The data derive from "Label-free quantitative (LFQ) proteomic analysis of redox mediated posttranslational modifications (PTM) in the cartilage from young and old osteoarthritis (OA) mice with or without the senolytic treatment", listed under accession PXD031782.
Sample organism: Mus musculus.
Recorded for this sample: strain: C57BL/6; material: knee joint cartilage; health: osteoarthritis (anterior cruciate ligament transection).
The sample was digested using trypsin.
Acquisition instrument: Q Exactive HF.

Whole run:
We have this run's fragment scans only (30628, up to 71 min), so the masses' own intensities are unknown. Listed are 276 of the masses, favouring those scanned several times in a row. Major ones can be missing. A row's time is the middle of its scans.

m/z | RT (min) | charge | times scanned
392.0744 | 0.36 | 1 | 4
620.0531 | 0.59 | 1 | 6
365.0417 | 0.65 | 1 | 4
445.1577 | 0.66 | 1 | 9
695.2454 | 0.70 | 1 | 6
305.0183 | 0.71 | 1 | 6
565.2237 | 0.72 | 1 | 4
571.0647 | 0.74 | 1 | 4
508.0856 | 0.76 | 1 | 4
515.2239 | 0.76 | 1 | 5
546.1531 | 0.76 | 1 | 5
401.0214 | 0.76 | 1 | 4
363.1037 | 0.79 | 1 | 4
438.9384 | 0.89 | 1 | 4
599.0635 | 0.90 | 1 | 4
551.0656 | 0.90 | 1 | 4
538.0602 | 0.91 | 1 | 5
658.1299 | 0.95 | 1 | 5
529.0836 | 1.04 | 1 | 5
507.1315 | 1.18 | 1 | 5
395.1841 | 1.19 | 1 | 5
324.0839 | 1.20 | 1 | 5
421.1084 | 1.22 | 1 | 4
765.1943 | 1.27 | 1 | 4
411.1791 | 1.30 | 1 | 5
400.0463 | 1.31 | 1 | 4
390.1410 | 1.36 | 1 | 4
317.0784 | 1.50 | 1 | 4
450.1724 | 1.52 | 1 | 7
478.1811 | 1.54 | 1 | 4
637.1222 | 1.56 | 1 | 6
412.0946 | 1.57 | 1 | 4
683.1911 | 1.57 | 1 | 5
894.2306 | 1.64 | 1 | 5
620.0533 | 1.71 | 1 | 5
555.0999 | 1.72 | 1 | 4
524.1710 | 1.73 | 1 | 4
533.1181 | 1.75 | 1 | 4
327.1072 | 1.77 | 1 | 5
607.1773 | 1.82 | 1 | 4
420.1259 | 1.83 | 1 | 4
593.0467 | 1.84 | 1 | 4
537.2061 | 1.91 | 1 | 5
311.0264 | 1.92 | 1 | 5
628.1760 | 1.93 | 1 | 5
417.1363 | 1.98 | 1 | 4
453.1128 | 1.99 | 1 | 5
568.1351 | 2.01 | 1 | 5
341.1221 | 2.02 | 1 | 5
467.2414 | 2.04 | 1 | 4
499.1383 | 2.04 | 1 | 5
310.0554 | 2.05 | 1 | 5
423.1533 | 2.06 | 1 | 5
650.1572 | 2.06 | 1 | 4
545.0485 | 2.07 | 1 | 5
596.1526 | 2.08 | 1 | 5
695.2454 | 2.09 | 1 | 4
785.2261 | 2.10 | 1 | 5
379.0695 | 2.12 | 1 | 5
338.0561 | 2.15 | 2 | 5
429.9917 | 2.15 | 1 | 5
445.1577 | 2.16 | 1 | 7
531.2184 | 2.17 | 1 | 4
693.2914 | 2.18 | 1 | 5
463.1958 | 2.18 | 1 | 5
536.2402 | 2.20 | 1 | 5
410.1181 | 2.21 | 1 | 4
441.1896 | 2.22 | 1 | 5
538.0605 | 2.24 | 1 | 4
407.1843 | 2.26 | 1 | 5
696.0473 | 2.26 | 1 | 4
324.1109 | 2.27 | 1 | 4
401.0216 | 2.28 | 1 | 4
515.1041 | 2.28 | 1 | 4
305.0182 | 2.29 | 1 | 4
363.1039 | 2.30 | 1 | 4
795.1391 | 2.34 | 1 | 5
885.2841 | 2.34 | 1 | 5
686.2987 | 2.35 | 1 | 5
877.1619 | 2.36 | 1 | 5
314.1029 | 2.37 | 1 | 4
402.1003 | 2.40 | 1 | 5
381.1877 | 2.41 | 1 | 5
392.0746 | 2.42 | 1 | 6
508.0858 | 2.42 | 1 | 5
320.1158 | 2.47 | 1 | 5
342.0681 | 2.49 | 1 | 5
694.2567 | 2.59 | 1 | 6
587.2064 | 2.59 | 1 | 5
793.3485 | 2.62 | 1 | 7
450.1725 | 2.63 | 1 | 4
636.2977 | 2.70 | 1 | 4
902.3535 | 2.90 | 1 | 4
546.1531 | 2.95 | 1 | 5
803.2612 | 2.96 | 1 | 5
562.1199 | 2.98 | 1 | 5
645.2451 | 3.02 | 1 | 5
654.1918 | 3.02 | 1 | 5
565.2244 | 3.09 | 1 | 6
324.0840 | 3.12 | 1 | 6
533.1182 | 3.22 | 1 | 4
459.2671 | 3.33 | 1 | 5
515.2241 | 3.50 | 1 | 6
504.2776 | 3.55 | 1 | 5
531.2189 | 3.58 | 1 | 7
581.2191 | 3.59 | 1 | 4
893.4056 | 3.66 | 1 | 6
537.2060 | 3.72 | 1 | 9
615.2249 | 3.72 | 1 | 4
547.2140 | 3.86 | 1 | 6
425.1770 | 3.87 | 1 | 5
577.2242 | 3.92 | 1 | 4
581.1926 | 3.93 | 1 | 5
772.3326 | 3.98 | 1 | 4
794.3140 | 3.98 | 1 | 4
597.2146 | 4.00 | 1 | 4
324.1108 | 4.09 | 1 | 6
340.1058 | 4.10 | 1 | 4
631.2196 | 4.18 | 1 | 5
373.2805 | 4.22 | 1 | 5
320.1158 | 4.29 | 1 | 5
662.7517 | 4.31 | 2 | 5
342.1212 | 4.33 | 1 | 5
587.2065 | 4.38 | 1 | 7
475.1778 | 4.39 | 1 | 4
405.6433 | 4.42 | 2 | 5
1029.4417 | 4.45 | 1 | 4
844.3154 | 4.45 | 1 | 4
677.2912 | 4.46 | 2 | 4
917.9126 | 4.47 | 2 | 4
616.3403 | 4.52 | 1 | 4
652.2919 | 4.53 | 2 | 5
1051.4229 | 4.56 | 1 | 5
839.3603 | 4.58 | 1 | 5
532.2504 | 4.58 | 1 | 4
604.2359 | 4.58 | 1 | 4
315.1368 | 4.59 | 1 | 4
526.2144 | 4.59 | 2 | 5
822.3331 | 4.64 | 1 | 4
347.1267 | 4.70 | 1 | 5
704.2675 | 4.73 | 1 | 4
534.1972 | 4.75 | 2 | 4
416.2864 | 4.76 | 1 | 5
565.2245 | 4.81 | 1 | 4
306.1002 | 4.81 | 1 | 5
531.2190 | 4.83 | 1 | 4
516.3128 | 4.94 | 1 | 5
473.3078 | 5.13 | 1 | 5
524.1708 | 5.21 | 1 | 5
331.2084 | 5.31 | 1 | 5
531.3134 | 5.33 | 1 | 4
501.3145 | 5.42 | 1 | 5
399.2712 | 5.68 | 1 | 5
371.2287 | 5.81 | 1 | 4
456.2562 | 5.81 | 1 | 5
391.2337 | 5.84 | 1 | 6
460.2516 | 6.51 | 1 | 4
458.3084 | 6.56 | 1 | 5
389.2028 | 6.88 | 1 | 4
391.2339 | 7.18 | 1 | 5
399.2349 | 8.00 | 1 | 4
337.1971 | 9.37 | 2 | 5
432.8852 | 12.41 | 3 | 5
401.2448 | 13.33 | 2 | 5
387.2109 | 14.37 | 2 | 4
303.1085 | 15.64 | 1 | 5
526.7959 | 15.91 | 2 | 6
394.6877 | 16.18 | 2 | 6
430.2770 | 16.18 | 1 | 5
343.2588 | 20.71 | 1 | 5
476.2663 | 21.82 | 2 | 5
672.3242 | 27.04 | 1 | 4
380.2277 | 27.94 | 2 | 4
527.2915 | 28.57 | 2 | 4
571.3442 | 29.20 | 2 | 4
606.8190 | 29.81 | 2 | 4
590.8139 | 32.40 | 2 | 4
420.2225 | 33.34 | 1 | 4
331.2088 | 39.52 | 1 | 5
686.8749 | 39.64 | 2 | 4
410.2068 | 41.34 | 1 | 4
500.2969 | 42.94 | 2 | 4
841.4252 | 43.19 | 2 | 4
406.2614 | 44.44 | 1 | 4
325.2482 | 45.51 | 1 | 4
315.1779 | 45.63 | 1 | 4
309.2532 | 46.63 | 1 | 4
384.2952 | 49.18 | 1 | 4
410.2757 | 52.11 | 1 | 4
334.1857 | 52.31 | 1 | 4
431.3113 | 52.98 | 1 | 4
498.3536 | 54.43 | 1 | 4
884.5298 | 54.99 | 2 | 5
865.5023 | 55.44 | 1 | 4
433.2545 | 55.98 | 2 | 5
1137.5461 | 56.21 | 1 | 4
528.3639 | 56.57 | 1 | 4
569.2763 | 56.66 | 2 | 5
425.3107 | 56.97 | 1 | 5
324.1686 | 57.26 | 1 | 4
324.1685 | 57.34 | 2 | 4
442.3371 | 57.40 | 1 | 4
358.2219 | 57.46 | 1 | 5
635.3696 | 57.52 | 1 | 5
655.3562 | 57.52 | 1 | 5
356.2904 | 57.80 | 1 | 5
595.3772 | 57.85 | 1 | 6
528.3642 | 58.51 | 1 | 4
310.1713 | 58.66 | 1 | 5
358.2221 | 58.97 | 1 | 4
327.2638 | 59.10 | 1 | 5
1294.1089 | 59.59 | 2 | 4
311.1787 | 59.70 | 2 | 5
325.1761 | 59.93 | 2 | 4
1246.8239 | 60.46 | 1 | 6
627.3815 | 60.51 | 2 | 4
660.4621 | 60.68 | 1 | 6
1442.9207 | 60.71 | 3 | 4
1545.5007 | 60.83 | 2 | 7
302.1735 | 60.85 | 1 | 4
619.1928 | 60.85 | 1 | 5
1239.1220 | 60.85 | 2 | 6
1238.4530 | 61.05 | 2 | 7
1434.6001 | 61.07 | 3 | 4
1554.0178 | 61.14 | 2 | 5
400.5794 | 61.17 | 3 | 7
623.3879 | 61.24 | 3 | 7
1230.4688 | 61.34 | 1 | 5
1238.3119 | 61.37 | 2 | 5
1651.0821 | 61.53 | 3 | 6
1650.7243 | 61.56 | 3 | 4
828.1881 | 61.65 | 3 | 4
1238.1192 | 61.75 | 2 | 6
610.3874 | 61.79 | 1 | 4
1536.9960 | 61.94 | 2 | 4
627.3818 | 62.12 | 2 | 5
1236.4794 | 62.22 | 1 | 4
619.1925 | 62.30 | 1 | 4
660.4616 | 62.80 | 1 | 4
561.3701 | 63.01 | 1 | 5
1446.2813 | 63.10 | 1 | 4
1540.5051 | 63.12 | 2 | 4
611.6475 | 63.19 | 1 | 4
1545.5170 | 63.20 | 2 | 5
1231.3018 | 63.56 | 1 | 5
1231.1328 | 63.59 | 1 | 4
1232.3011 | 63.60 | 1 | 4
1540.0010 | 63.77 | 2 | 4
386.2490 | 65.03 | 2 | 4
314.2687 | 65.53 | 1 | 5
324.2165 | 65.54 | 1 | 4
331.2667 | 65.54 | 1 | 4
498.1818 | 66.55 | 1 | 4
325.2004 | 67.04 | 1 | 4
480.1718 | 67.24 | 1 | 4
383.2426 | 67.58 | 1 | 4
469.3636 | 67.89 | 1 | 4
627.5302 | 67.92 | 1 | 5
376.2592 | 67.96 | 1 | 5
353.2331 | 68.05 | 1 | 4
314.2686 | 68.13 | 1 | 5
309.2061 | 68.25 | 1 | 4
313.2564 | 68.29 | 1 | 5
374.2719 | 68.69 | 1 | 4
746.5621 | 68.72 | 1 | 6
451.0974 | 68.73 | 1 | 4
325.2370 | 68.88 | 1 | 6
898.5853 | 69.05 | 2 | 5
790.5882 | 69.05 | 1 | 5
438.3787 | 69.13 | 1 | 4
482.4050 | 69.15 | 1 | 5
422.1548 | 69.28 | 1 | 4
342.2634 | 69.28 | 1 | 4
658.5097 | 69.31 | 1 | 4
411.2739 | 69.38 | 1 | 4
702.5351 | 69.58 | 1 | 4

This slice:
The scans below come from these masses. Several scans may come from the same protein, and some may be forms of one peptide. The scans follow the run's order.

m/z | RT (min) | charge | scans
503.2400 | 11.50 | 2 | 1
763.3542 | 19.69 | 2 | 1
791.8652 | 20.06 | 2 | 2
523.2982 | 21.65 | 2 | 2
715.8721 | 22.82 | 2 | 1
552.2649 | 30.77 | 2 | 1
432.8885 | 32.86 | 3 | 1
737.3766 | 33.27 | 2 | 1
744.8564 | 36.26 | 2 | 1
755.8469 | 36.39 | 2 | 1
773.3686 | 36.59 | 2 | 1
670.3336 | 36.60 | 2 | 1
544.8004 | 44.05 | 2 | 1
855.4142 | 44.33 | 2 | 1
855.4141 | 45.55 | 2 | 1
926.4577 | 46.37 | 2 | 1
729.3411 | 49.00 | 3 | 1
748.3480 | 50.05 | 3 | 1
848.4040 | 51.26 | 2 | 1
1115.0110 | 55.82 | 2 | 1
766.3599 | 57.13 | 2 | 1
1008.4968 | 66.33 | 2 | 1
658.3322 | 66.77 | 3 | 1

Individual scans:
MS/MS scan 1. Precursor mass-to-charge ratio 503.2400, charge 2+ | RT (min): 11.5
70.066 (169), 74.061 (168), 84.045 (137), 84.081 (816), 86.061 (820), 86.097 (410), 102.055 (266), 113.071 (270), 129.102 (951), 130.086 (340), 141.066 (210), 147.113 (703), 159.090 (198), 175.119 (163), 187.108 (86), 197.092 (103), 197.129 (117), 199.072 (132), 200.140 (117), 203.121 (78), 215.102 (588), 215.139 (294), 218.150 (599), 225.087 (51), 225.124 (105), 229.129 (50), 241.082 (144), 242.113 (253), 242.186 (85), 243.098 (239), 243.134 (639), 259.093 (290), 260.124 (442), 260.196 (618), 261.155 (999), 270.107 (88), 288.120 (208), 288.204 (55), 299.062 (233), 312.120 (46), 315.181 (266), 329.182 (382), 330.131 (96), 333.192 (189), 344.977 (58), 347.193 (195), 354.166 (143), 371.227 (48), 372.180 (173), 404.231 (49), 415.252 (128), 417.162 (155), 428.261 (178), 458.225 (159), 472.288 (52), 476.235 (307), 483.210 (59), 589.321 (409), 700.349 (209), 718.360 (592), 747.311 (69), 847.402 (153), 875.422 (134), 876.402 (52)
Identified fragments:
147.113: y1+
218.150: y2+
347.193: y3+
476.235: y4+
589.321: y5+
718.360: y6+
847.402: y7+
288.120: b2+
417.162: b3+
129.102: y1-H2O+
130.086: y1-NH3+
200.140: y2-H2O+
329.182: y3-H2O+
458.225: y4-H2O+
700.349: y6-H2O+
270.107: b2-H2O+
260.124: a2+
312.120: EEA-H2O internal
330.131: EEA internal
74.061: imm. T
84.045: imm. E-H2O
84.081: imm. K-NH3
86.097: imm. L/I
102.055: imm. E
Proposed sequence: (cam)-TEELEEAK - 0.90
Source protein: Myosin-4 (Myh4, Q5SX39) (or a close relative)

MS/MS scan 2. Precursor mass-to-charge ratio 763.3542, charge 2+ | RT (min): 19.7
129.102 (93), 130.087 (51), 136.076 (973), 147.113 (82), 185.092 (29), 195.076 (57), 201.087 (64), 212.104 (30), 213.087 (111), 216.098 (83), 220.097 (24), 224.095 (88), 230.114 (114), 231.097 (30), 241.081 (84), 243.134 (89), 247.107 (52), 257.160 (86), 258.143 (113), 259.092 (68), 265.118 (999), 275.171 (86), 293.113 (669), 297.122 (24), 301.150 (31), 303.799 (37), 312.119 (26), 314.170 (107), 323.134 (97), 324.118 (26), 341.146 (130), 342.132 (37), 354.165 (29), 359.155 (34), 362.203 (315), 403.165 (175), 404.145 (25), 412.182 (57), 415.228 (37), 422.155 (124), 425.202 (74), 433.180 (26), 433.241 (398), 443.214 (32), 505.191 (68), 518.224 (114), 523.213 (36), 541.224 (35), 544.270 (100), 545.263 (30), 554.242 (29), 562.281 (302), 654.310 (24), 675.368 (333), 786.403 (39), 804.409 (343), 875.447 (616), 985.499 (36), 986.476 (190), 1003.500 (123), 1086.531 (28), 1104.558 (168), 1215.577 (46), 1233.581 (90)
Identified fragments:
147.113: y1+
275.171: y2+
362.203: y3+
433.241: y4+
562.281: y5+
675.368: y6+
804.409: y7+
875.447: y8+
1003.500: y9+
1104.558: y10+
293.113: b2+
422.155: b3+
129.102: y1-H2O+
130.087: y1-NH3+
257.160: y2-H2O+
258.143: y2-NH3+
415.228: y4-H2O+
544.270: y5-H2O+
786.403: y7-H2O+
985.499: y9-H2O+
986.476: y9-NH3+
1215.577: y11-H2O+
404.145: b3-H2O+
505.191: b4-H2O+
265.118: a2+
201.087: AE internal
212.104: TQ-H2O internal
213.087: ET-H2O internal
216.098: SQ internal
230.114: TQ internal
231.097: ET internal
241.081: EE-H2O internal
243.134: EL internal
259.092: EE internal
301.150: TQA internal
314.170: AEL internal
341.146: ETQ-H2O internal
359.155: ETQ internal
443.214: AELE internal
136.076: imm. Y
Proposed sequence: YEETQAELEASQK - 0.99
Source protein: Myosin-4 (Myh4, Q5SX39)

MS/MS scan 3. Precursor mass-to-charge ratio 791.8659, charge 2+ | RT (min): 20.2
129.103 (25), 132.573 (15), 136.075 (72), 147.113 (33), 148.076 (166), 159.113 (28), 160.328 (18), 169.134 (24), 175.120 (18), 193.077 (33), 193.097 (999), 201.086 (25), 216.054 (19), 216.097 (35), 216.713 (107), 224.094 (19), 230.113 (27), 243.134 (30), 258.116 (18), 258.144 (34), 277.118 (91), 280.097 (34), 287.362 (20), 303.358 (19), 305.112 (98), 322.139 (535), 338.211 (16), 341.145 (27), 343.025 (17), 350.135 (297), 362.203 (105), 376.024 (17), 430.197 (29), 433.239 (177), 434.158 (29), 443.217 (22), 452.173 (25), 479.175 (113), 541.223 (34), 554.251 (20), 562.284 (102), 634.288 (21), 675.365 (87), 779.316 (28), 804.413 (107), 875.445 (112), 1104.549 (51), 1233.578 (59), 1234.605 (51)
Relative to scan 2, the neutral mass is about 57.02 Da heavier. The peaks in common include scan 2's y1+, y3+, y4+, y5+, y6+, y7+, y8+ and y10+. Shifted by that mass: scan 2's b2+ to 350.135, b3+ to 479.175.
Identified fragments:
147.113: y1+
362.203: y3+
433.239: y4+
562.284: y5+
675.365: y6+
804.413: y7+
875.445: y8+
1104.549: y10+
1233.578: y11+
350.135: b2+
479.175: b3+
779.316: b6+
129.103: y1-H2O+
258.144: y2-NH3+
193.097: a1+
322.139: a2+
201.086: AE internal
216.097: SQ internal
230.113: TQ internal
243.134: EL internal
136.075: imm. Y
Proposed sequence: (cam)-YEETQAELEASQK - 0.70
Source protein: Myosin-4 (Myh4, Q5SX39), if the peptide is right

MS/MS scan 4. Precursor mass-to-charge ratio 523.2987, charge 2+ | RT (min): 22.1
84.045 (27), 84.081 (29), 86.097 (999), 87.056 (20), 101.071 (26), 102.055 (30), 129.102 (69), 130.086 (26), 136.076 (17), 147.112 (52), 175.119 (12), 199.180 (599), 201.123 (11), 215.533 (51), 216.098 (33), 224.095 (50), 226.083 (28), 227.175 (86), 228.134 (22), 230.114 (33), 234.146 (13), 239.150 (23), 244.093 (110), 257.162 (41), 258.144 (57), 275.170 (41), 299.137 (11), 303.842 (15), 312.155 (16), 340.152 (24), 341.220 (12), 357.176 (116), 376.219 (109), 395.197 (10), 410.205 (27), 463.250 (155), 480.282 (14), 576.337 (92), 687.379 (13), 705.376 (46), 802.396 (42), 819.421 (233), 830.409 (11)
Identified fragments:
147.112: y1+
275.170: y2+
376.219: y3+
463.250: y4+
576.337: y5+
705.376: y6+
819.421: y7+
227.175: b2+
341.220: b3+
129.102: y1-H2O+
130.086: y1-NH3+
257.162: y2-H2O+
258.144: y2-NH3+
802.396: y7-NH3+
199.180: a2+
201.123: LS internal
216.098: NE-CO internal
226.083: NE-H2O internal
228.134: IN internal
230.114: TQ internal
244.093: NE internal
357.176: INE internal
84.045: imm. E-H2O
84.081: imm. K-NH3
86.097: imm. L/I
87.056: imm. N
101.071: imm. Q
102.055: imm. E
Proposed sequence: LINELSTQK - 0.99
Source protein: Myosin-4 (Myh4, Q5SX39)

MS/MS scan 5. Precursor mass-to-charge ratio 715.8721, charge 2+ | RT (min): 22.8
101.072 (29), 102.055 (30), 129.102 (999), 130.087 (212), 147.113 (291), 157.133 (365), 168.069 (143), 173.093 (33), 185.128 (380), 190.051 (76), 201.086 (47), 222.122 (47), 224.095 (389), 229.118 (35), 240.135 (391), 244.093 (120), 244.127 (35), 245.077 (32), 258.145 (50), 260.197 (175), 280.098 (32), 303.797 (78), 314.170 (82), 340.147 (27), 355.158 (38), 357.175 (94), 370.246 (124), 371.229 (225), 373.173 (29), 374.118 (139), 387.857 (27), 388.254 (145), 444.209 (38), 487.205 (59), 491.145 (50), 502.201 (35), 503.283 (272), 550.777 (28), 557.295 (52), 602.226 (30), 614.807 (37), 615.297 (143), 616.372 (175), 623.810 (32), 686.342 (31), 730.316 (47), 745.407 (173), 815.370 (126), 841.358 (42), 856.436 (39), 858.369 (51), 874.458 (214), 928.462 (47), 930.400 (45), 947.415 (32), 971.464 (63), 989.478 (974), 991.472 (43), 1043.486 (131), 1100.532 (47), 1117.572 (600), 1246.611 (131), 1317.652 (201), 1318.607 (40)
Identified fragments:
147.113: y1+
260.197: y2+
388.254: y3+
503.283: y4+
616.372: y5+
745.407: y6+
874.458: y7+
989.478: y8+
1117.572: y9+
1246.611: y10+
623.810: y10++
1317.652: y11+
185.128: b2+
314.170: b3+
557.295: b5+
686.342: b6+
815.370: b7+
928.462: b8+
1043.486: b9+
129.102: y1-H2O+
130.087: y1-NH3+
370.246: y3-H2O+
371.229: y3-NH3+
856.436: y7-H2O+
971.464: y8-H2O+
1100.532: y9-NH3+
550.777: y9-NH3++
614.807: y10-H2O++
615.297: y10-NH3++
157.133: a2+
173.093: AE-CO internal
201.086: AE internal
229.118: ID internal
240.135: EK-H2O internal
244.093: DQ internal
244.127: KD internal
245.077: DE internal
258.145: EK internal
355.158: EKD-H2O internal
357.175: IDQ internal
373.173: EKD internal
374.118: DEE internal
444.209: AEKD internal
487.205: DEEI internal
101.072: imm. Q
102.055: imm. E
Proposed sequence: IAEKDEEIDQLK - 0.99
Source protein: Myosin-4 (Myh4, Q5SX39) (or a close relative)

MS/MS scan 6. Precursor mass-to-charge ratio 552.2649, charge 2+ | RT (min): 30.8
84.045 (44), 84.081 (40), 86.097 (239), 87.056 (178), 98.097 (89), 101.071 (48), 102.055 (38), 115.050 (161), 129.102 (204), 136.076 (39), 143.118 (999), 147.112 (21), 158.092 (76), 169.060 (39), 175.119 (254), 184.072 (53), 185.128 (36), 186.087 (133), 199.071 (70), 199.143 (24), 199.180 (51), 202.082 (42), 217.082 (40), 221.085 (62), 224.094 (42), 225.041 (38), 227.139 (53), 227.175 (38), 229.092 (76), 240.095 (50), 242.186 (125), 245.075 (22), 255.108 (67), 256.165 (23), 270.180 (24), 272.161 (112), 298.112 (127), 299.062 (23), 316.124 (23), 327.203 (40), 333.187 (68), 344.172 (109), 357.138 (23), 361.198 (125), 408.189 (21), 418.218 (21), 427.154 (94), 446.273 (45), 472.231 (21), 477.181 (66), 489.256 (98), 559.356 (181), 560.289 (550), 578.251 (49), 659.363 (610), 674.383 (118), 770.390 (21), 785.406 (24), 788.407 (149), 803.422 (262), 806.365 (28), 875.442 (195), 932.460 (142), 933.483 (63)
Identified fragments:
175.119: y1+
361.198: y2+
489.256: y3+
560.289: y4+
659.363: y5+
788.407: y6+
875.442: y7+
115.050: b1+
229.092: b2+
316.124: b3+
158.092: y1-NH3+
344.172: y2-NH3+
472.231: y3-NH3+
770.390: y6-H2O+
298.112: b3-H2O+
427.154: b4-H2O+
87.056: a1+
184.072: NS-H2O internal
199.071: SE-H2O internal
202.082: NS internal
217.082: SE internal
84.045: imm. E-H2O
101.071: imm. Q
102.055: imm. E
Proposed sequence: (carb)-ANSEVAQWR - 0.90
Source protein: Myosin-4 (Myh4, Q5SX39) (or a close relative)

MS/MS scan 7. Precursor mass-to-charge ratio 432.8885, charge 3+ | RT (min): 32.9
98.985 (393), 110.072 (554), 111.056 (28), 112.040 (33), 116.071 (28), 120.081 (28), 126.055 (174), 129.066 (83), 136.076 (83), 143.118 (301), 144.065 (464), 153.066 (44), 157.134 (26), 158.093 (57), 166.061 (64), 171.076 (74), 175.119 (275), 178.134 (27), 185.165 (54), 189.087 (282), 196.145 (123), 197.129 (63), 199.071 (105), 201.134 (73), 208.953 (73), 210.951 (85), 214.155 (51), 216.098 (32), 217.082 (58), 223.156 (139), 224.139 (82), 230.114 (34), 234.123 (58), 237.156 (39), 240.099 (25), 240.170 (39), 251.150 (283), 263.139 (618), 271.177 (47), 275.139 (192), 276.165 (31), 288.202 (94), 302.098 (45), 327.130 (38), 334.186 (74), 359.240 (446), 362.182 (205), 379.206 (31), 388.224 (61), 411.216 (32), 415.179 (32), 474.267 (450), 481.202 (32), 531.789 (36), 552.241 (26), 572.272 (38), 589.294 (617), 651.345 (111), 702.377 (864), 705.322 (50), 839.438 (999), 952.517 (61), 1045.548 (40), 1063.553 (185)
Identified fragments:
175.119: y1+
288.202: y2+
359.240: y3+
474.267: y4+
589.294: y5+
702.377: y6+
839.438: y7+
952.517: y8+
217.082: b2+
158.093: y1-NH3+
271.177: y2-NH3+
572.272: y5-NH3+
411.216: y7-H2O++
1063.553: y9-NH3+
531.789: y9-H2O++
199.071: b2-H2O+
327.130: b3-H2O+
189.087: a2+
223.156: LH-CO internal
230.114: TQ internal
251.150: LH internal
302.098: DDA internal
379.206: QLH internal
481.202: HLDD internal
110.072: imm. H
Proposed sequence: DTQLHLDDALR - 0.99
Source protein: Myosin-4 (Myh4, Q5SX39) (or a close relative)

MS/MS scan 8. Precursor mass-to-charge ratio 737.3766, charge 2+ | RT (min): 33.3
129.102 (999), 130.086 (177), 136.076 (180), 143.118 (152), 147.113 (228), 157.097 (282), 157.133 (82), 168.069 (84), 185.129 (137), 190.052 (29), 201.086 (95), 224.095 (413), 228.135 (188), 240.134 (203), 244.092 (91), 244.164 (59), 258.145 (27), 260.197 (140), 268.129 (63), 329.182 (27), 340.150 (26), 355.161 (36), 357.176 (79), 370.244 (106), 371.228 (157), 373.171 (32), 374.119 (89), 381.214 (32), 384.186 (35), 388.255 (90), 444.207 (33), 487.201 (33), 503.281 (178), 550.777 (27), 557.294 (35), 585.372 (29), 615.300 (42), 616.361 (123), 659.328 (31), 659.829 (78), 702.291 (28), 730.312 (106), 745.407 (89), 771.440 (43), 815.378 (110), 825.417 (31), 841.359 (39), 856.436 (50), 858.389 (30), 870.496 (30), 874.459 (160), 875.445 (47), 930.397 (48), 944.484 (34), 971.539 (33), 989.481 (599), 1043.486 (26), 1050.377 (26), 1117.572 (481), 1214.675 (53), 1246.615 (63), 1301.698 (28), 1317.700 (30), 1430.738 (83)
Relative to scan 5, this peptide measures about 43.01 Da heavier. The peaks in common include scan 5's y3+, y4+, y5+, y6+, y7+, y8+, y9+ and y10+. Shifted by that mass: that scan's b2+ to 228.135, b3+ to 357.176, b7+ to 858.389.
Identified fragments:
147.113: y1+
260.197: y2+
388.255: y3+
503.281: y4+
616.361: y5+
745.407: y6+
874.459: y7+
989.481: y8+
1117.572: y9+
1246.615: y10+
659.328: y11++
157.097: b1+
228.135: b2+
357.176: b3+
858.389: b7+
130.086: y1-NH3+
370.244: y3-H2O+
371.228: y3-NH3+
856.436: y7-H2O+
550.777: y9-NH3++
615.300: y10-NH3++
841.359: b7-NH3+
129.102: a1+
329.182: a3+
201.086: AE internal
240.134: EK-H2O internal
244.092: DQ internal
258.145: EK internal
355.161: EKD-H2O internal
373.171: EKD internal
374.119: DEE internal
444.207: AEKD internal
487.201: DEEI internal
Proposed sequence: (carb)-IAEKDEEIDQLK - 0.90
Source protein: Myosin-4 (Myh4, Q5SX39) (or a close relative)

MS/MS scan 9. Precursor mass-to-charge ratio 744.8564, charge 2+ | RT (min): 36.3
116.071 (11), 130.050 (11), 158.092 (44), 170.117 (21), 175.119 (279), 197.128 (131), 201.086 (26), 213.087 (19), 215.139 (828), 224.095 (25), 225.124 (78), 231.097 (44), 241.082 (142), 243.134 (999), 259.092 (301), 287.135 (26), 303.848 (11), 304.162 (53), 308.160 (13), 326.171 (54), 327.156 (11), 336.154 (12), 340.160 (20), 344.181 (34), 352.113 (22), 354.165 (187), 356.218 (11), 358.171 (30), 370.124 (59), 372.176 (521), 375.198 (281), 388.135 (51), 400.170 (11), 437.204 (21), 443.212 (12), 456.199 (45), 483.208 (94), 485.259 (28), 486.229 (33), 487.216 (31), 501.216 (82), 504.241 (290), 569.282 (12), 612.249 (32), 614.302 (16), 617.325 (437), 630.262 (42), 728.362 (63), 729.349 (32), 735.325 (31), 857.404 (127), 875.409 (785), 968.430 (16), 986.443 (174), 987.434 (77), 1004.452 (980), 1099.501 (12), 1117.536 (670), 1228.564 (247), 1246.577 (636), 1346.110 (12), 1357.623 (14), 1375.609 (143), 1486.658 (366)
Identified fragments:
175.119: y1+
304.162: y2+
375.198: y3+
504.241: y4+
617.325: y5+
875.409: y7+
1004.452: y8+
1117.536: y9+
1246.577: y10+
1375.609: y11+
243.134: b2+
372.176: b3+
485.259: b4+
614.302: b5+
158.092: y1-NH3+
287.135: y2-NH3+
358.171: y3-NH3+
486.229: y4-H2O+
487.216: y4-NH3+
728.362: y6-H2O+
857.404: y7-H2O+
986.443: y8-H2O+
987.434: y8-NH3+
1228.564: y10-H2O+
225.124: b2-H2O+
354.165: b3-H2O+
215.139: a2+
344.181: a3+
201.086: EA internal
231.097: EE-CO internal
241.082: EE-H2O internal
259.092: EE internal
370.124: EEE-H2O internal
388.135: EEE internal
443.212: EIEA internal
501.216: EELE internal
Proposed sequence: IEELEEEIEAER - 0.50; IEELEEELEAER - 0.50
The I/L forms fit the peaks equally well.
Source protein: Myosin-4 (Myh4, Q5SX39) (or a close relative)

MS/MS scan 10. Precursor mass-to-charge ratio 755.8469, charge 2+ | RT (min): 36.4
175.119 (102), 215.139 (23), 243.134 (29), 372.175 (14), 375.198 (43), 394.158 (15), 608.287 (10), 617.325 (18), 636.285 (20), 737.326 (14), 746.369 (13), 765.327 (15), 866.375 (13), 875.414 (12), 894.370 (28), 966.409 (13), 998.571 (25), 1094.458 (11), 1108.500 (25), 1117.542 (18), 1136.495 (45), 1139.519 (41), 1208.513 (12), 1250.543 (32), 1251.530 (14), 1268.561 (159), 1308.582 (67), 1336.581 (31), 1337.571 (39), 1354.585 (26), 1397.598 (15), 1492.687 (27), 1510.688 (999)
Identified fragments:
175.119: y1+
375.198: y3+
617.325: y5+
746.369: y6+
875.414: y7+
1139.519: y9+
1268.561: y10+
1397.598: y11+
243.134: b2+
372.175: b3+
636.285: b5+
765.327: b6+
894.370: b7+
1136.495: b9+
1336.581: b11+
1250.543: y10-H2O+
1251.530: y10-NH3+
215.139: a2+
608.287: a5+
866.375: a7+
1108.500: a9+
1308.582: a11+
1510.688: prec+
394.158: ELE(na) internal
Proposed sequence: IEELEEEIEAER and a sodium ion in place of a proton (+21.982 Da), position not fixed by the fragments - 0.45; IEELEEELEAER + a sodium ion in place of a proton (+21.982 Da) (site open) - 0.45
The I/L forms fit the peaks equally well.
Source protein: Myosin-4 (Myh4, Q5SX39) (or a close relative)

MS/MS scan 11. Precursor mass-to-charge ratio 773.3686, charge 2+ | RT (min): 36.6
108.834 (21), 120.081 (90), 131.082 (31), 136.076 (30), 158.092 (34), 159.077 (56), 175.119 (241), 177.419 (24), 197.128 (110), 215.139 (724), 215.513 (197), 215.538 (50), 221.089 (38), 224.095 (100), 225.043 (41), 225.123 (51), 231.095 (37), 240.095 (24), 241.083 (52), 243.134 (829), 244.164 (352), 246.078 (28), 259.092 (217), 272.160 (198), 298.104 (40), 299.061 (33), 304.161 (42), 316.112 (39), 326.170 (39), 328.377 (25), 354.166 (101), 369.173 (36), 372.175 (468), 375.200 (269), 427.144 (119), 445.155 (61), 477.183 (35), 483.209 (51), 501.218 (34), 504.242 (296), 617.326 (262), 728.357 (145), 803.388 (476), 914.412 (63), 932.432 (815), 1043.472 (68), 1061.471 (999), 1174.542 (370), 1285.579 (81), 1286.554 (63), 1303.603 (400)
Identified fragments:
175.119: y1+
304.161: y2+
375.200: y3+
504.242: y4+
617.326: y5+
803.388: y6+
932.432: y7+
1061.471: y8+
1303.603: y10+
243.134: b2+
372.175: b3+
158.092: y1-NH3+
914.412: y7-H2O+
1043.472: y8-H2O+
1285.579: y10-H2O+
225.123: b2-H2O+
354.166: b3-H2O+
215.139: a2+
231.095: EE-CO internal
241.083: EE-H2O internal
259.092: EE internal
298.104: EE(cam)-H2O internal
316.112: EE(cam) internal
427.144: EEE(cam)-H2O internal
445.155: EEE(cam) internal
501.218: EELE internal
Proposed sequence: IEELEEE(cam)IEAER - 0.35; IEELEEE(cam)LEAER - 0.35
The I/L forms fit the peaks equally well.
Source protein: Myosin-4 (Myh4, Q5SX39) (or a close relative), if the peptide is right

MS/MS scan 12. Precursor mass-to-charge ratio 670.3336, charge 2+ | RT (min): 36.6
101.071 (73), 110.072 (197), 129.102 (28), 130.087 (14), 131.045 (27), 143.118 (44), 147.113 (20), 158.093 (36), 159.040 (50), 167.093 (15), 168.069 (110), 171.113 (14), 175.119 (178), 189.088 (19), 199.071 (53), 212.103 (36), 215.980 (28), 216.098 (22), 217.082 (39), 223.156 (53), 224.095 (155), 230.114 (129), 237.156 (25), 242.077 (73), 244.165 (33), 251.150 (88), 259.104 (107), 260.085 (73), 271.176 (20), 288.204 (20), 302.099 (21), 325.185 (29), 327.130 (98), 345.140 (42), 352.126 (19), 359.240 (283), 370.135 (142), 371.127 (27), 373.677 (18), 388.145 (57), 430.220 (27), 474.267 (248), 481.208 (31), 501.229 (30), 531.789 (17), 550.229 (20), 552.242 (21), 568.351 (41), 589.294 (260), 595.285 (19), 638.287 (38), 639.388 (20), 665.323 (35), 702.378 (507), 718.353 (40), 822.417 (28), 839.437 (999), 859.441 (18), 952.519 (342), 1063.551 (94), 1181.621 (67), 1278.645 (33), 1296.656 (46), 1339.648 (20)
Compared with scan 7, this peptide measures about 43.01 Da heavier. Shared peaks include scan 7's y1+, y2+, y3+, y4+, y5+, y6+, y7+ and y8+. Shifted by that mass: that scan's b2+ to 260.085.
Identified fragments:
175.119: y1+
288.204: y2+
359.240: y3+
474.267: y4+
589.294: y5+
702.378: y6+
839.437: y7+
952.519: y8+
1181.621: y10+
159.040: b1+
260.085: b2+
388.145: b3+
501.229: b4+
638.287: b5+
158.093: y1-NH3+
271.176: y2-NH3+
822.417: y7-NH3+
1063.551: y9-NH3+
531.789: y9-H2O++
242.077: b2-H2O+
370.135: b3-H2O+
131.045: a1+
212.103: TQ-H2O internal
223.156: LH-CO internal
230.114: TQ internal
251.150: LH internal
302.099: DDA internal
101.071: imm. Q
110.072: imm. H
Proposed sequence: (carb)-DTQLHLDDALR - 0.90
Source protein: Myosin-4 (Myh4, Q5SX39) (or a close relative)

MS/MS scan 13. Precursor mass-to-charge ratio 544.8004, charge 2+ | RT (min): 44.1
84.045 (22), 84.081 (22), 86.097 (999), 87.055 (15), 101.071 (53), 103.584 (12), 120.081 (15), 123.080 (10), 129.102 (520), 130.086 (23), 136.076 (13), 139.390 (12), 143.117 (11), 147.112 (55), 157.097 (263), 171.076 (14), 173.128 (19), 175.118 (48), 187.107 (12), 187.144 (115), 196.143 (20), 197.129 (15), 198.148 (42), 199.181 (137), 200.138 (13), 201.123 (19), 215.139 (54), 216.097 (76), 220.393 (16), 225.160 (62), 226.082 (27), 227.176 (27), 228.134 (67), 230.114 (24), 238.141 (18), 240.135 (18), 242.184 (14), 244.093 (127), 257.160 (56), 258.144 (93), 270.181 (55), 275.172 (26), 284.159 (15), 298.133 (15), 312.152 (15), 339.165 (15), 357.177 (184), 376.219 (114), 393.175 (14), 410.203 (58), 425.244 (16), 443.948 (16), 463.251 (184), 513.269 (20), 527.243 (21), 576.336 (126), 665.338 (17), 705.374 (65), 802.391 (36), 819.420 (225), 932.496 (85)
Compared with scan 4, the neutral mass is about 43.00 Da heavier. Recurring here: that scan's y1+, y2+, y3+, y4+, y5+, y6+ and y7+. Moved by the same mass: that scan's b2+ to 270.181.
Identified fragments:
147.112: y1+
275.172: y2+
376.219: y3+
463.251: y4+
576.336: y5+
705.374: y6+
819.420: y7+
932.496: y8+
157.097: b1+
270.181: b2+
513.269: b4+
130.086: y1-NH3+
257.160: y2-H2O+
258.144: y2-NH3+
802.391: y7-NH3+
129.102: a1+
242.184: a2+
173.128: LS-CO internal
200.138: IN-CO internal
201.123: LS internal
216.097: NE-CO internal
226.082: NE-H2O internal
228.134: IN internal
230.114: TQ internal
244.093: NE internal
339.165: INE-H2O internal
357.177: INE internal
84.045: imm. E-H2O
84.081: imm. K-NH3
86.097: imm. L/I
87.055: imm. N
101.071: imm. Q
Proposed sequence: (carb)-LINELSTQK - 0.90
Source protein: Myosin-4 (Myh4, Q5SX39)

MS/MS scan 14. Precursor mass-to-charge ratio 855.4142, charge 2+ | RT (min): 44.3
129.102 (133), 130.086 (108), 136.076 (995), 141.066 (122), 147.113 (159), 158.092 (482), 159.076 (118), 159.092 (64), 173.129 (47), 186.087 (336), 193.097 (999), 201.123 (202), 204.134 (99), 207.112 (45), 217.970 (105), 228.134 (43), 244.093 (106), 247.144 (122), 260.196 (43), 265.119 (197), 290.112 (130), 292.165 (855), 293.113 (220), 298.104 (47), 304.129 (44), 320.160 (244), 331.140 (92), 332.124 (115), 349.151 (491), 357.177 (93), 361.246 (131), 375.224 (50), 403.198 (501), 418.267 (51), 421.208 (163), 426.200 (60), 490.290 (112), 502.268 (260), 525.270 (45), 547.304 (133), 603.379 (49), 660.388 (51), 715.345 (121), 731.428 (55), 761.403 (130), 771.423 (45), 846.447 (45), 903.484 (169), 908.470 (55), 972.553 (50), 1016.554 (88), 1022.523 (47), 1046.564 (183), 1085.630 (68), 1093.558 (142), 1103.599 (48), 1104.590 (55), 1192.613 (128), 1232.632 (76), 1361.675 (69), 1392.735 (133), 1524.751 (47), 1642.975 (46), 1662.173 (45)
Identified fragments:
147.113: y1+
260.196: y2+
361.246: y3+
547.304: y4+
660.388: y5+
903.484: y7+
1016.554: y8+
1103.599: y9+
1232.632: y10+
1361.675: y11+
1524.751: y12+
186.087: b2+
349.151: b3+
129.102: y1-H2O+
130.086: y1-NH3+
771.423: y6-NH3+
331.140: b3-H2O+
332.124: b3-NH3+
158.092: a2+
357.177: LDQ internal
136.076: imm. Y
Proposed sequence: NAYEESLDQLE(cam)TLK - 0.50; NAYEESLD(cam)QLETLK - 0.20
Too few site-determining ions to place the modification firmly.
Source protein: Myosin-4 (Myh4, Q5SX39) (or a close relative), if the peptide is right

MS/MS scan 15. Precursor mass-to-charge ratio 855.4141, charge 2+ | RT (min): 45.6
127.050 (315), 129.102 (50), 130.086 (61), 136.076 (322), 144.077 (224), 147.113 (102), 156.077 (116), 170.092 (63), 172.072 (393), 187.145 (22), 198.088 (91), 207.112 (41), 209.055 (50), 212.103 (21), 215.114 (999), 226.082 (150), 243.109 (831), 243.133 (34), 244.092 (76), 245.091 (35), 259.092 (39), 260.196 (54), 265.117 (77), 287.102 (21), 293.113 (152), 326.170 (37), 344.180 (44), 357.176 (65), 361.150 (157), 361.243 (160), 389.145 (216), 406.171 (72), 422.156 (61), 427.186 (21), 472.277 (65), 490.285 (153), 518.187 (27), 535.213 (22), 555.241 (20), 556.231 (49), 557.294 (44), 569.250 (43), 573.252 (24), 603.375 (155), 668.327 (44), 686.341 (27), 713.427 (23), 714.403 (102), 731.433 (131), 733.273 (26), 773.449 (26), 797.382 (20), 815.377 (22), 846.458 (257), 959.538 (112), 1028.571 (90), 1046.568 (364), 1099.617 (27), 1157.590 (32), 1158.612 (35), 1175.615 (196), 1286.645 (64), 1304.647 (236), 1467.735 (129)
Identified fragments:
147.113: y1+
260.196: y2+
361.243: y3+
490.285: y4+
603.375: y5+
731.433: y6+
846.458: y7+
959.538: y8+
1046.568: y9+
1175.615: y10+
1304.647: y11+
1467.735: y12+
172.072: b1+
243.109: b2+
406.171: b3+
535.213: b4+
129.102: y1-H2O+
130.086: y1-NH3+
472.277: y4-H2O+
713.427: y6-H2O+
714.403: y6-NH3+
1028.571: y9-H2O+
1157.590: y10-H2O+
1286.645: y11-H2O+
226.082: b2-NH3+
389.145: b3-NH3+
518.187: b4-NH3+
733.273: b6-H2O+
144.077: a1+
215.114: a2+
243.133: LE internal
244.092: DQ internal
259.092: EE internal
265.117: YE-CO internal
293.113: YE internal
326.170: LET-H2O internal
344.180: LET internal
357.176: LDQ internal
422.156: YEE internal
136.076: imm. Y
Proposed sequence: (cam)-NAYEESLDQLETLK - 0.75
Source protein: Myosin-4 (Myh4, Q5SX39) (or a close relative), if the peptide is right

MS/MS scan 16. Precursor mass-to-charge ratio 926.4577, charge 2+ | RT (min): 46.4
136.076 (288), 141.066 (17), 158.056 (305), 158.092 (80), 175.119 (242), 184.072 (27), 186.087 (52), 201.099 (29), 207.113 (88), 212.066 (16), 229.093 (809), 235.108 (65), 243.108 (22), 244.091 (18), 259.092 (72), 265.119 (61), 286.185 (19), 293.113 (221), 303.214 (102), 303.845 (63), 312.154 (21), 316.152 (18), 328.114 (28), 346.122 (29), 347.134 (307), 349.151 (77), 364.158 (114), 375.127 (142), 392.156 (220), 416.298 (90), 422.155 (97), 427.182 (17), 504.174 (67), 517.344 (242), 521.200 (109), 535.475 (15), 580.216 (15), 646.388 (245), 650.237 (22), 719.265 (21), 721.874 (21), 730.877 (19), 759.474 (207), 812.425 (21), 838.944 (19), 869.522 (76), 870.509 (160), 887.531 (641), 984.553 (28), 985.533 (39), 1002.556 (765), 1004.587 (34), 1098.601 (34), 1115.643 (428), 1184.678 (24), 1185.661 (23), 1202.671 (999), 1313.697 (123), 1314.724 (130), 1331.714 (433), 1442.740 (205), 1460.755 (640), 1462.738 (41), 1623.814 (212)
Identified fragments:
175.119: y1+
303.214: y2+
416.298: y3+
517.344: y4+
646.388: y5+
759.474: y6+
887.531: y7+
1002.556: y8+
1115.643: y9+
1202.671: y10+
1331.714: y11+
1460.755: y12+
730.877: y12++
1623.814: y13+
158.056: b1+
229.093: b2+
392.156: b3+
521.200: b4+
650.237: b5+
158.092: y1-NH3+
286.185: y2-NH3+
869.522: y7-H2O+
870.509: y7-NH3+
984.553: y8-H2O+
985.533: y8-NH3+
1098.601: y9-NH3+
1185.661: y10-NH3+
1313.697: y11-H2O+
1442.740: y12-H2O+
721.874: y12-H2O++
212.066: b2-NH3+
375.127: b3-NH3+
504.174: b4-NH3+
719.265: b6-H2O+
201.099: a2+
364.158: a3+
207.113: AY-CO internal
235.108: AY internal
244.091: DQ internal
259.092: EE internal
265.119: YE-CO internal
293.113: YE internal
316.152: SLD internal
328.114: EES-H2O internal
346.122: EES internal
422.155: YEE internal
136.076: imm. Y
Proposed sequence: (carb)-NAYEESLDQLETLKR - 0.85
Source protein: Myosin-4 (Myh4, Q5SX39) (or a close relative)

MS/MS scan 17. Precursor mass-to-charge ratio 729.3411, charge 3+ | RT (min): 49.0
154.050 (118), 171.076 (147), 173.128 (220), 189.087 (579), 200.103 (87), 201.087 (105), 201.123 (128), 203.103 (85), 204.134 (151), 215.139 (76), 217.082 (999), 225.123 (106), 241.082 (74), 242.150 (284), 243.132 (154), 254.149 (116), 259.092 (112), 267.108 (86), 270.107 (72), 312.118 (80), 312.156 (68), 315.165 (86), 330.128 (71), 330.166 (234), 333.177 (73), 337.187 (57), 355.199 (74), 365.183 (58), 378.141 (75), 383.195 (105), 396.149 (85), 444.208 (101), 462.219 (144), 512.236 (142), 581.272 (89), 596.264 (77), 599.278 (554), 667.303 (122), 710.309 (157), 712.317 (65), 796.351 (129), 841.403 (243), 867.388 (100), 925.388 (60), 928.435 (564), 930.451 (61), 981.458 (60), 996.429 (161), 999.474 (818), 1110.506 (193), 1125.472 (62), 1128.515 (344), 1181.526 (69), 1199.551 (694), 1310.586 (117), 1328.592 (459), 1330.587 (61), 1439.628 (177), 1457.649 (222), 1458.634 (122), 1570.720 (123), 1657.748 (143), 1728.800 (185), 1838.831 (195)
Identified fragments:
204.134: y2+
333.177: y3+
462.219: y4+
599.278: y5+
841.403: y7+
928.435: y8+
999.474: y9+
1128.515: y10+
1199.551: y11+
1328.592: y12+
1457.649: y13+
1570.720: y14+
1657.748: y15+
1728.800: y16+
217.082: b2+
330.166: b3+
315.165: y3-H2O+
444.208: y4-H2O+
581.272: y5-H2O+
710.309: y6-H2O+
981.458: y9-H2O+
1110.506: y10-H2O+
1310.586: y12-H2O+
1439.628: y13-H2O+
1838.831: y17-H2O+
312.156: b3-H2O+
512.236: b5-NH3+
189.087: a2+
173.128: SL-CO internal
200.103: QA internal
201.087: EA internal
201.123: SL internal
215.139: EL-CO internal
225.123: EL-H2O internal
241.082: EE-H2O internal
242.150: LQ internal
243.132: EL internal
259.092: EE internal
267.108: EH internal
312.118: EEA-H2O internal
330.128: EEA internal
378.141: EHE-H2O internal
396.149: EHE internal
Proposed sequence: SELQASLEEAEASLEHEEGK - 0.99
Source protein: Myosin-4 (Myh4, Q5SX39)

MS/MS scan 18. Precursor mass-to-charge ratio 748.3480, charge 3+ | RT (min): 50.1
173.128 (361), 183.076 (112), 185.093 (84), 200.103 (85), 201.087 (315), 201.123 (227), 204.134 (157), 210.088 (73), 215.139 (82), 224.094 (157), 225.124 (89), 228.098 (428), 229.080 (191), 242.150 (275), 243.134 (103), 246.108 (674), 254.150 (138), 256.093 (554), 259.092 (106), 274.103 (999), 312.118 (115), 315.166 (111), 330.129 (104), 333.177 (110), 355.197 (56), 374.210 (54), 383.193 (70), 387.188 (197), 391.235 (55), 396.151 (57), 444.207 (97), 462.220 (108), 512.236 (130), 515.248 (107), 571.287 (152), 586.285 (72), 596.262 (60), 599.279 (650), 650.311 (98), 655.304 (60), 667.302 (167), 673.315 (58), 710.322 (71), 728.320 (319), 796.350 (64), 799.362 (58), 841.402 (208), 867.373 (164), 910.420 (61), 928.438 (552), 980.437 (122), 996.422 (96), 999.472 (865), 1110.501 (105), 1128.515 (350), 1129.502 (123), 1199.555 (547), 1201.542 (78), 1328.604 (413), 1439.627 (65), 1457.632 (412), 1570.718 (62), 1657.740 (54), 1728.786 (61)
Against scan 17, this peptide measures about 57.02 Da heavier. Shared peaks include that scan's y9+, y10+, y11+, y12+, y13+, y14+, y15+ and y16+. Shifted by that mass: that scan's b2+ to 274.103, b3+ to 387.188.
Identified fragments:
204.134: y2+
333.177: y3+
462.220: y4+
599.279: y5+
728.320: y6+
841.402: y7+
928.438: y8+
999.472: y9+
1128.515: y10+
1199.555: y11+
1328.604: y12+
1457.632: y13+
1570.718: y14+
1657.740: y15+
1728.786: y16+
274.103: b2+
387.188: b3+
515.248: b4+
586.285: b5+
673.315: b6+
315.166: y3-H2O+
444.207: y4-H2O+
910.420: y8-H2O+
1110.501: y10-H2O+
1439.627: y13-H2O+
256.093: b2-H2O+
655.304: b6-H2O+
246.108: a2+
173.128: SL-CO internal
183.076: EA-H2O internal
200.103: QA internal
201.087: EA internal
201.123: SL internal
215.139: EL-CO internal
225.124: EL-H2O internal
242.150: LQ internal
243.134: EL internal
259.092: EE internal
312.118: EEA-H2O internal
330.129: EEA internal
396.151: EHE internal
Proposed sequence: (cam)-SELQASLEEAEASLEHEEGK - 0.75
Source protein: Myosin-4 (Myh4, Q5SX39), if the peptide is right

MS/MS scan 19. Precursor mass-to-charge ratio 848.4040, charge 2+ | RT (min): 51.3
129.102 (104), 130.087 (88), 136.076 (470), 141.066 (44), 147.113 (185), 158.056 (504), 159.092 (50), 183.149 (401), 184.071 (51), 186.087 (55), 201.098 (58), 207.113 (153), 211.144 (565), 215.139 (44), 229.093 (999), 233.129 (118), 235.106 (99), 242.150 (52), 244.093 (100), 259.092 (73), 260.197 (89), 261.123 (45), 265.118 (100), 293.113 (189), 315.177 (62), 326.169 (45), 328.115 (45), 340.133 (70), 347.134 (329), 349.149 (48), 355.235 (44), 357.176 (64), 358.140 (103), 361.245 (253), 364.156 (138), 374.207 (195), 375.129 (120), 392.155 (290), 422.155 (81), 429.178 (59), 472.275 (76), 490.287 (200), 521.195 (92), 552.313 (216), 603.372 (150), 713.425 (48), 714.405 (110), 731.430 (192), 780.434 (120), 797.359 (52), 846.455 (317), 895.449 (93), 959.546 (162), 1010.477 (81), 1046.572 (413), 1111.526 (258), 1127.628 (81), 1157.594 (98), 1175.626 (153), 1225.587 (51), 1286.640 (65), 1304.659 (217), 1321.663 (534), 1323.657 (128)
Against scan 16, this peptide measures about 156.11 Da lighter. The peaks in common include scan 16's b1+, b2+, b3+ and b4+. Shifted by that mass: that scan's y3+ to 260.197 (y2+ here), y4+ to 361.245 (y3+ here), y5+ to 490.287 (y4+ here), y6+ to 603.372 (y5+ here), y7+ to 731.430 (y6+ here).
Identified fragments:
147.113: y1+
260.197: y2+
361.245: y3+
490.287: y4+
603.372: y5+
731.430: y6+
846.455: y7+
959.546: y8+
1046.572: y9+
1175.626: y10+
1304.659: y11+
158.056: b1+
229.093: b2+
392.155: b3+
521.195: b4+
129.102: y1-H2O+
130.087: y1-NH3+
472.275: y4-H2O+
713.425: y6-H2O+
714.405: y6-NH3+
1157.594: y10-H2O+
1286.640: y11-H2O+
375.129: b3-NH3+
201.098: a2+
207.113: AY-CO internal
215.139: TL internal
235.106: AY internal
242.150: QL internal
244.093: DQ internal
259.092: EE internal
265.118: YE-CO internal
293.113: YE internal
357.176: LDQ internal
422.155: YEE internal
136.076: imm. Y
Proposed sequence: (carb)-NAYEESLDQLETLK - 0.90
Source protein: Myosin-4 (Myh4, Q5SX39) (or a close relative)

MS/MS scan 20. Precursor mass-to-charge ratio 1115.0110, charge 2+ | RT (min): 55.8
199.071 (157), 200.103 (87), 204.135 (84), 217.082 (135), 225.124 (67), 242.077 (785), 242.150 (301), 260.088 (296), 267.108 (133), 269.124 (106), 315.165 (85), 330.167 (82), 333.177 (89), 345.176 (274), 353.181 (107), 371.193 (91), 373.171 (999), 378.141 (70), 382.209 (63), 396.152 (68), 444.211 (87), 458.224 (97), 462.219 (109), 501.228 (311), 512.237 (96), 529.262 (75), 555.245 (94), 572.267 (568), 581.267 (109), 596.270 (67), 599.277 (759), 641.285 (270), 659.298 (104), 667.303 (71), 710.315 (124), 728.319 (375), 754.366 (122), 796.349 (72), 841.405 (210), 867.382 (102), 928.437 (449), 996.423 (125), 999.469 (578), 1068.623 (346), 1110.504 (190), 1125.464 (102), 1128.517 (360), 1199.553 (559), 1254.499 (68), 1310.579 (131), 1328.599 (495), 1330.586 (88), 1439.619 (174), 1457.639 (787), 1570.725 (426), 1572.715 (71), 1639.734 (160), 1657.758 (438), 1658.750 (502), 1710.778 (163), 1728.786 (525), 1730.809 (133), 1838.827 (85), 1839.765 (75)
Relative to scan 17, the neutral mass is about 43.01 Da heavier. Shared peaks include that scan's y9+, y10+, y11+, y12+, y13+, y14+, y15+ and y16+. Moved by the same mass: scan 17's b2+ to 260.088, b3+ to 373.171.
Identified fragments:
204.135: y2+
333.177: y3+
462.219: y4+
599.277: y5+
728.319: y6+
841.405: y7+
928.437: y8+
999.469: y9+
1128.517: y10+
1199.553: y11+
1328.599: y12+
1457.639: y13+
1570.725: y14+
1657.758: y15+
1728.786: y16+
260.088: b2+
373.171: b3+
501.228: b4+
572.267: b5+
659.298: b6+
315.165: y3-H2O+
444.211: y4-H2O+
581.267: y5-H2O+
710.315: y6-H2O+
1110.504: y10-H2O+
1310.579: y12-H2O+
1439.619: y13-H2O+
1639.734: y15-H2O+
1710.778: y16-H2O+
1838.827: y17-H2O+
242.077: b2-H2O+
555.245: b5-NH3+
641.285: b6-H2O+
754.366: b7-H2O+
345.176: a3+
200.103: QA internal
242.150: LQ internal
267.108: EH internal
330.167: SLE internal
353.181: ELQ-H2O internal
371.193: ELQ internal
378.141: EHE-H2O internal
396.152: EHE internal
1658.750: y15+ isotope
Proposed sequence: (carb)-SELQASLEEAEASLEHEEGK - 0.90
Source protein: Myosin-4 (Myh4, Q5SX39)

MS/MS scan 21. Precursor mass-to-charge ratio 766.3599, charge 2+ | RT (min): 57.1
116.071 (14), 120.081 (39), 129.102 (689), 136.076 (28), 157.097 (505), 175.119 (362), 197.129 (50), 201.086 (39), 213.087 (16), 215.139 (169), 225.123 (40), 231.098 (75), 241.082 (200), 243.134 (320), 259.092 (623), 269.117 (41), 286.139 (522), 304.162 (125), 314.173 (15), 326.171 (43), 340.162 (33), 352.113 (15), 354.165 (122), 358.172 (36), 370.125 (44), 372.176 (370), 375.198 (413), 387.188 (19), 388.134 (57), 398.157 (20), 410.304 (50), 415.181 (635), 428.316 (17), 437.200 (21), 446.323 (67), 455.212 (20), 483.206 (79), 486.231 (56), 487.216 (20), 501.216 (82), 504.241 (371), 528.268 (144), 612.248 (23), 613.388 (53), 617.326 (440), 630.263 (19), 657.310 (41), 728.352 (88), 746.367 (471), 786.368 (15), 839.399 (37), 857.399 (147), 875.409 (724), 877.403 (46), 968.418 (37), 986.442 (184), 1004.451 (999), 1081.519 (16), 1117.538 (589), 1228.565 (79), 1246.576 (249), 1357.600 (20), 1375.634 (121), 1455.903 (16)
Identified fragments:
175.119: y1+
304.162: y2+
375.198: y3+
504.241: y4+
617.326: y5+
746.367: y6+
875.409: y7+
1004.451: y8+
1117.538: y9+
1246.576: y10+
1375.634: y11+
157.097: b1+
286.139: b2+
415.181: b3+
528.268: b4+
657.310: b5+
1228.565: b10+
1357.600: b11+
358.172: y3-NH3+
486.231: y4-H2O+
487.216: y4-NH3+
728.352: y6-H2O+
857.399: y7-H2O+
986.442: y8-H2O+
129.102: a1+
387.188: a3+
201.086: EA internal
215.139: EL-CO internal
225.123: EL-H2O internal
231.098: EE-CO internal
241.082: EE-H2O internal
243.134: EL internal
259.092: EE internal
314.173: IEA internal
354.165: EEL-H2O internal
370.125: EEE-H2O internal
372.176: EEL internal
388.134: EEE internal
501.216: EELE internal
Proposed sequence: (carb)-IEELEEEIEAER - 0.45; (carb)-IEELEEELEAER - 0.45
The I/L forms fit the peaks equally well.
Source protein: Myosin-4 (Myh4, Q5SX39) (or a close relative)

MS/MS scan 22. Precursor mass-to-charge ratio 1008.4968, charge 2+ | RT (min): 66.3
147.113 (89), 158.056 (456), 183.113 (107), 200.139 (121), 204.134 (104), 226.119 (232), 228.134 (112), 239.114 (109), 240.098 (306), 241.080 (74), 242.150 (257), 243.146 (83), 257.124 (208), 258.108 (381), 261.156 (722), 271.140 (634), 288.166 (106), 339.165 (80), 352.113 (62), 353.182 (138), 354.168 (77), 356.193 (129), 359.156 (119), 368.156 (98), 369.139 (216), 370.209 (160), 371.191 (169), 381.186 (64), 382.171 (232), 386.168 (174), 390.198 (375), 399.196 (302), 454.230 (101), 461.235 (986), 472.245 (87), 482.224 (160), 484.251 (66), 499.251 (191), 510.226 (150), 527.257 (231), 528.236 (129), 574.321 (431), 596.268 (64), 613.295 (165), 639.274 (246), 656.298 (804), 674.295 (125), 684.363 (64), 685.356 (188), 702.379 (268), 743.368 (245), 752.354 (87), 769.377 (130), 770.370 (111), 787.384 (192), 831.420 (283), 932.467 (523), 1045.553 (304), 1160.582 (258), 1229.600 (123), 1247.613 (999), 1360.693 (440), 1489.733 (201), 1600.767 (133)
Identified fragments:
147.113: y1+
204.134: y2+
261.156: y3+
390.198: y4+
461.235: y5+
574.321: y6+
702.379: y7+
831.420: y8+
932.467: y9+
1045.553: y10+
1160.582: y11+
1247.613: y12+
1360.693: y13+
1489.733: y14+
158.056: b1+
271.140: b2+
399.196: b3+
527.257: b4+
656.298: b5+
769.377: b6+
684.363: y7-H2O+
685.356: y7-NH3+
1229.600: y12-H2O+
1600.767: y15-NH3+
381.186: b3-H2O+
382.171: b3-NH3+
510.226: b4-NH3+
639.274: b5-NH3+
752.354: b6-NH3+
243.146: a2+
240.098: QE-H2O internal
242.150: LQ internal
257.124: QQ internal
258.108: QE internal
353.182: QEI-H2O internal
359.156: TEQ internal
368.156: QQE-H2O internal
370.209: LQQ internal
371.191: QEI internal
386.168: QQE internal
499.251: LQQE internal
Proposed sequence: (carb)-NLQQEISDLTEQIAEGGK - 0.50
Source protein: Myosin-4 (Myh4, Q5SX39) (or a close relative), if the peptide is right

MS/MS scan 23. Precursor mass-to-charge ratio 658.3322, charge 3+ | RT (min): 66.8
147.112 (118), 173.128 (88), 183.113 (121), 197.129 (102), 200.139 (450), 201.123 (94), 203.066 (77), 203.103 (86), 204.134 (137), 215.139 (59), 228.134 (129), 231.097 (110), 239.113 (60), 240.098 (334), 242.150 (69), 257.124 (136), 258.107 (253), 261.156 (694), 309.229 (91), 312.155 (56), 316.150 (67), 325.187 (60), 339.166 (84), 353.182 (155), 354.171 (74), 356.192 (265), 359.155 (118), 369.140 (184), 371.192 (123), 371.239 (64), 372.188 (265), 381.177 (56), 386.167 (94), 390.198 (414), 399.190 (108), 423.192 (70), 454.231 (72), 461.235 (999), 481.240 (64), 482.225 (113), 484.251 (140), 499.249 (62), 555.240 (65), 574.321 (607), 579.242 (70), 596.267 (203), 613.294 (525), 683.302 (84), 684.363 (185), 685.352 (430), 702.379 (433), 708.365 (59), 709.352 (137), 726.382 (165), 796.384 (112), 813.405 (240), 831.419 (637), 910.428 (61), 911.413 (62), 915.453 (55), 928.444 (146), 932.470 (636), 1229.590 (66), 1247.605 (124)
Identified fragments:
147.112: y1+
204.134: y2+
261.156: y3+
390.198: y4+
461.235: y5+
574.321: y6+
702.379: y7+
831.419: y8+
932.470: y9+
1247.605: y12+
228.134: b2+
356.192: b3+
484.251: b4+
613.294: b5+
726.382: b6+
813.405: b7+
928.444: b8+
372.188: y4-H2O+
684.363: y7-H2O+
685.352: y7-NH3+
1229.590: y12-H2O+
339.166: b3-NH3+
596.267: b5-NH3+
708.365: b6-H2O+
709.352: b6-NH3+
796.384: b7-NH3+
910.428: b8-H2O+
911.413: b8-NH3+
200.139: a2+
173.128: IS-CO internal
183.113: IS-H2O internal
197.129: LT-H2O internal
201.123: IS internal
203.066: SD internal
203.103: TE-CO internal
215.139: LT internal
231.097: TE internal
240.098: QE-H2O internal
242.150: LQ internal
257.124: QQ internal
258.107: QE internal
316.150: ISD internal
353.182: QEI-H2O internal
359.155: TEQ internal
371.192: QEI internal
386.167: QQE internal
499.249: LQQE internal
Proposed sequence: NLQQEISDLTEQIAEGGK - 0.99
Source protein: Myosin-4 (Myh4, Q5SX39) (or a close relative)

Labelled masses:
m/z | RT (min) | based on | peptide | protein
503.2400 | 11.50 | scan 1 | (cam)-TEELEEAK | Myh4 (or a close relative)
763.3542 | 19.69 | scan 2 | YEETQAELEASQK | Myh4
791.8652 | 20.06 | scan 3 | (cam)-YEETQAELEASQK (uncertain) | Myh4, if the peptide is right
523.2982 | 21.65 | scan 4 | LINELSTQK | Myh4
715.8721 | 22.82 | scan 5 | IAEKDEEIDQLK | Myh4 (or a close relative)
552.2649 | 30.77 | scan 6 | (carb)-ANSEVAQWR | Myh4 (or a close relative)
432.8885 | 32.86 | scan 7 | DTQLHLDDALR | Myh4 (or a close relative)
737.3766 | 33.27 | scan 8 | (carb)-IAEKDEEIDQLK | Myh4 (or a close relative)
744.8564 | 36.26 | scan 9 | IEELEEEIEAER (I or L uncertain) | Myh4 (or a close relative)
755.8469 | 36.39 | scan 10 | IEELEEEIEAER with a sodium ion in place of a proton (+21.982 Da) (unlocalised) (I or L uncertain) | Myh4 (or a close relative)
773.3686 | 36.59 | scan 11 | IEELEEE(cam)IEAER (only a guess) | Myh4 (or a close relative), if the peptide is right
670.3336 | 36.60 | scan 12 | (carb)-DTQLHLDDALR | Myh4 (or a close relative)
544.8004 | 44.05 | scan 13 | (carb)-LINELSTQK | Myh4
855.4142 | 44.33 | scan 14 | NAYEESLDQLE(cam)TLK (uncertain) | Myh4 (or a close relative), if the peptide is right
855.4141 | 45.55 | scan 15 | (cam)-NAYEESLDQLETLK (uncertain) | Myh4 (or a close relative), if the peptide is right
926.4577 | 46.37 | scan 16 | (carb)-NAYEESLDQLETLKR | Myh4 (or a close relative)
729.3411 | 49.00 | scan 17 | SELQASLEEAEASLEHEEGK | Myh4
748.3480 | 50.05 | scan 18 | (cam)-SELQASLEEAEASLEHEEGK (uncertain) | Myh4, if the peptide is right
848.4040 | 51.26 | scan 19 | (carb)-NAYEESLDQLETLK | Myh4 (or a close relative)
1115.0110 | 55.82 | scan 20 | (carb)-SELQASLEEAEASLEHEEGK | Myh4
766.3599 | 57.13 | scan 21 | (carb)-IEELEEEIEAER (I or L uncertain) | Myh4 (or a close relative)
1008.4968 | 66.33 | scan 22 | (carb)-NLQQEISDLTEQIAEGGK (only a guess) | Myh4 (or a close relative), if the peptide is right
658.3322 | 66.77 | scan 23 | NLQQEISDLTEQIAEGGK | Myh4 (or a close relative)

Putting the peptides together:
- Scans 1, 2, 4, 5, 6, 7, 8, 9, 10, 12, 13, 16, 17, 19, 20, 21 and 23: 11 peptides of Myosin-4 (Myh4, Q5SX39). These scans cover residues 1119-1130, 1273-1281, 1368-1376, 1387-1394, 1464-1476, 1490-1504, 1508-1525, 1542-1561, 1580-1591 and 1656-1666 of its 1939 residues. 8 of the peptides could also come from a close relative. Scans 3, 11, 14, 15, 18 and 22 may belong here too.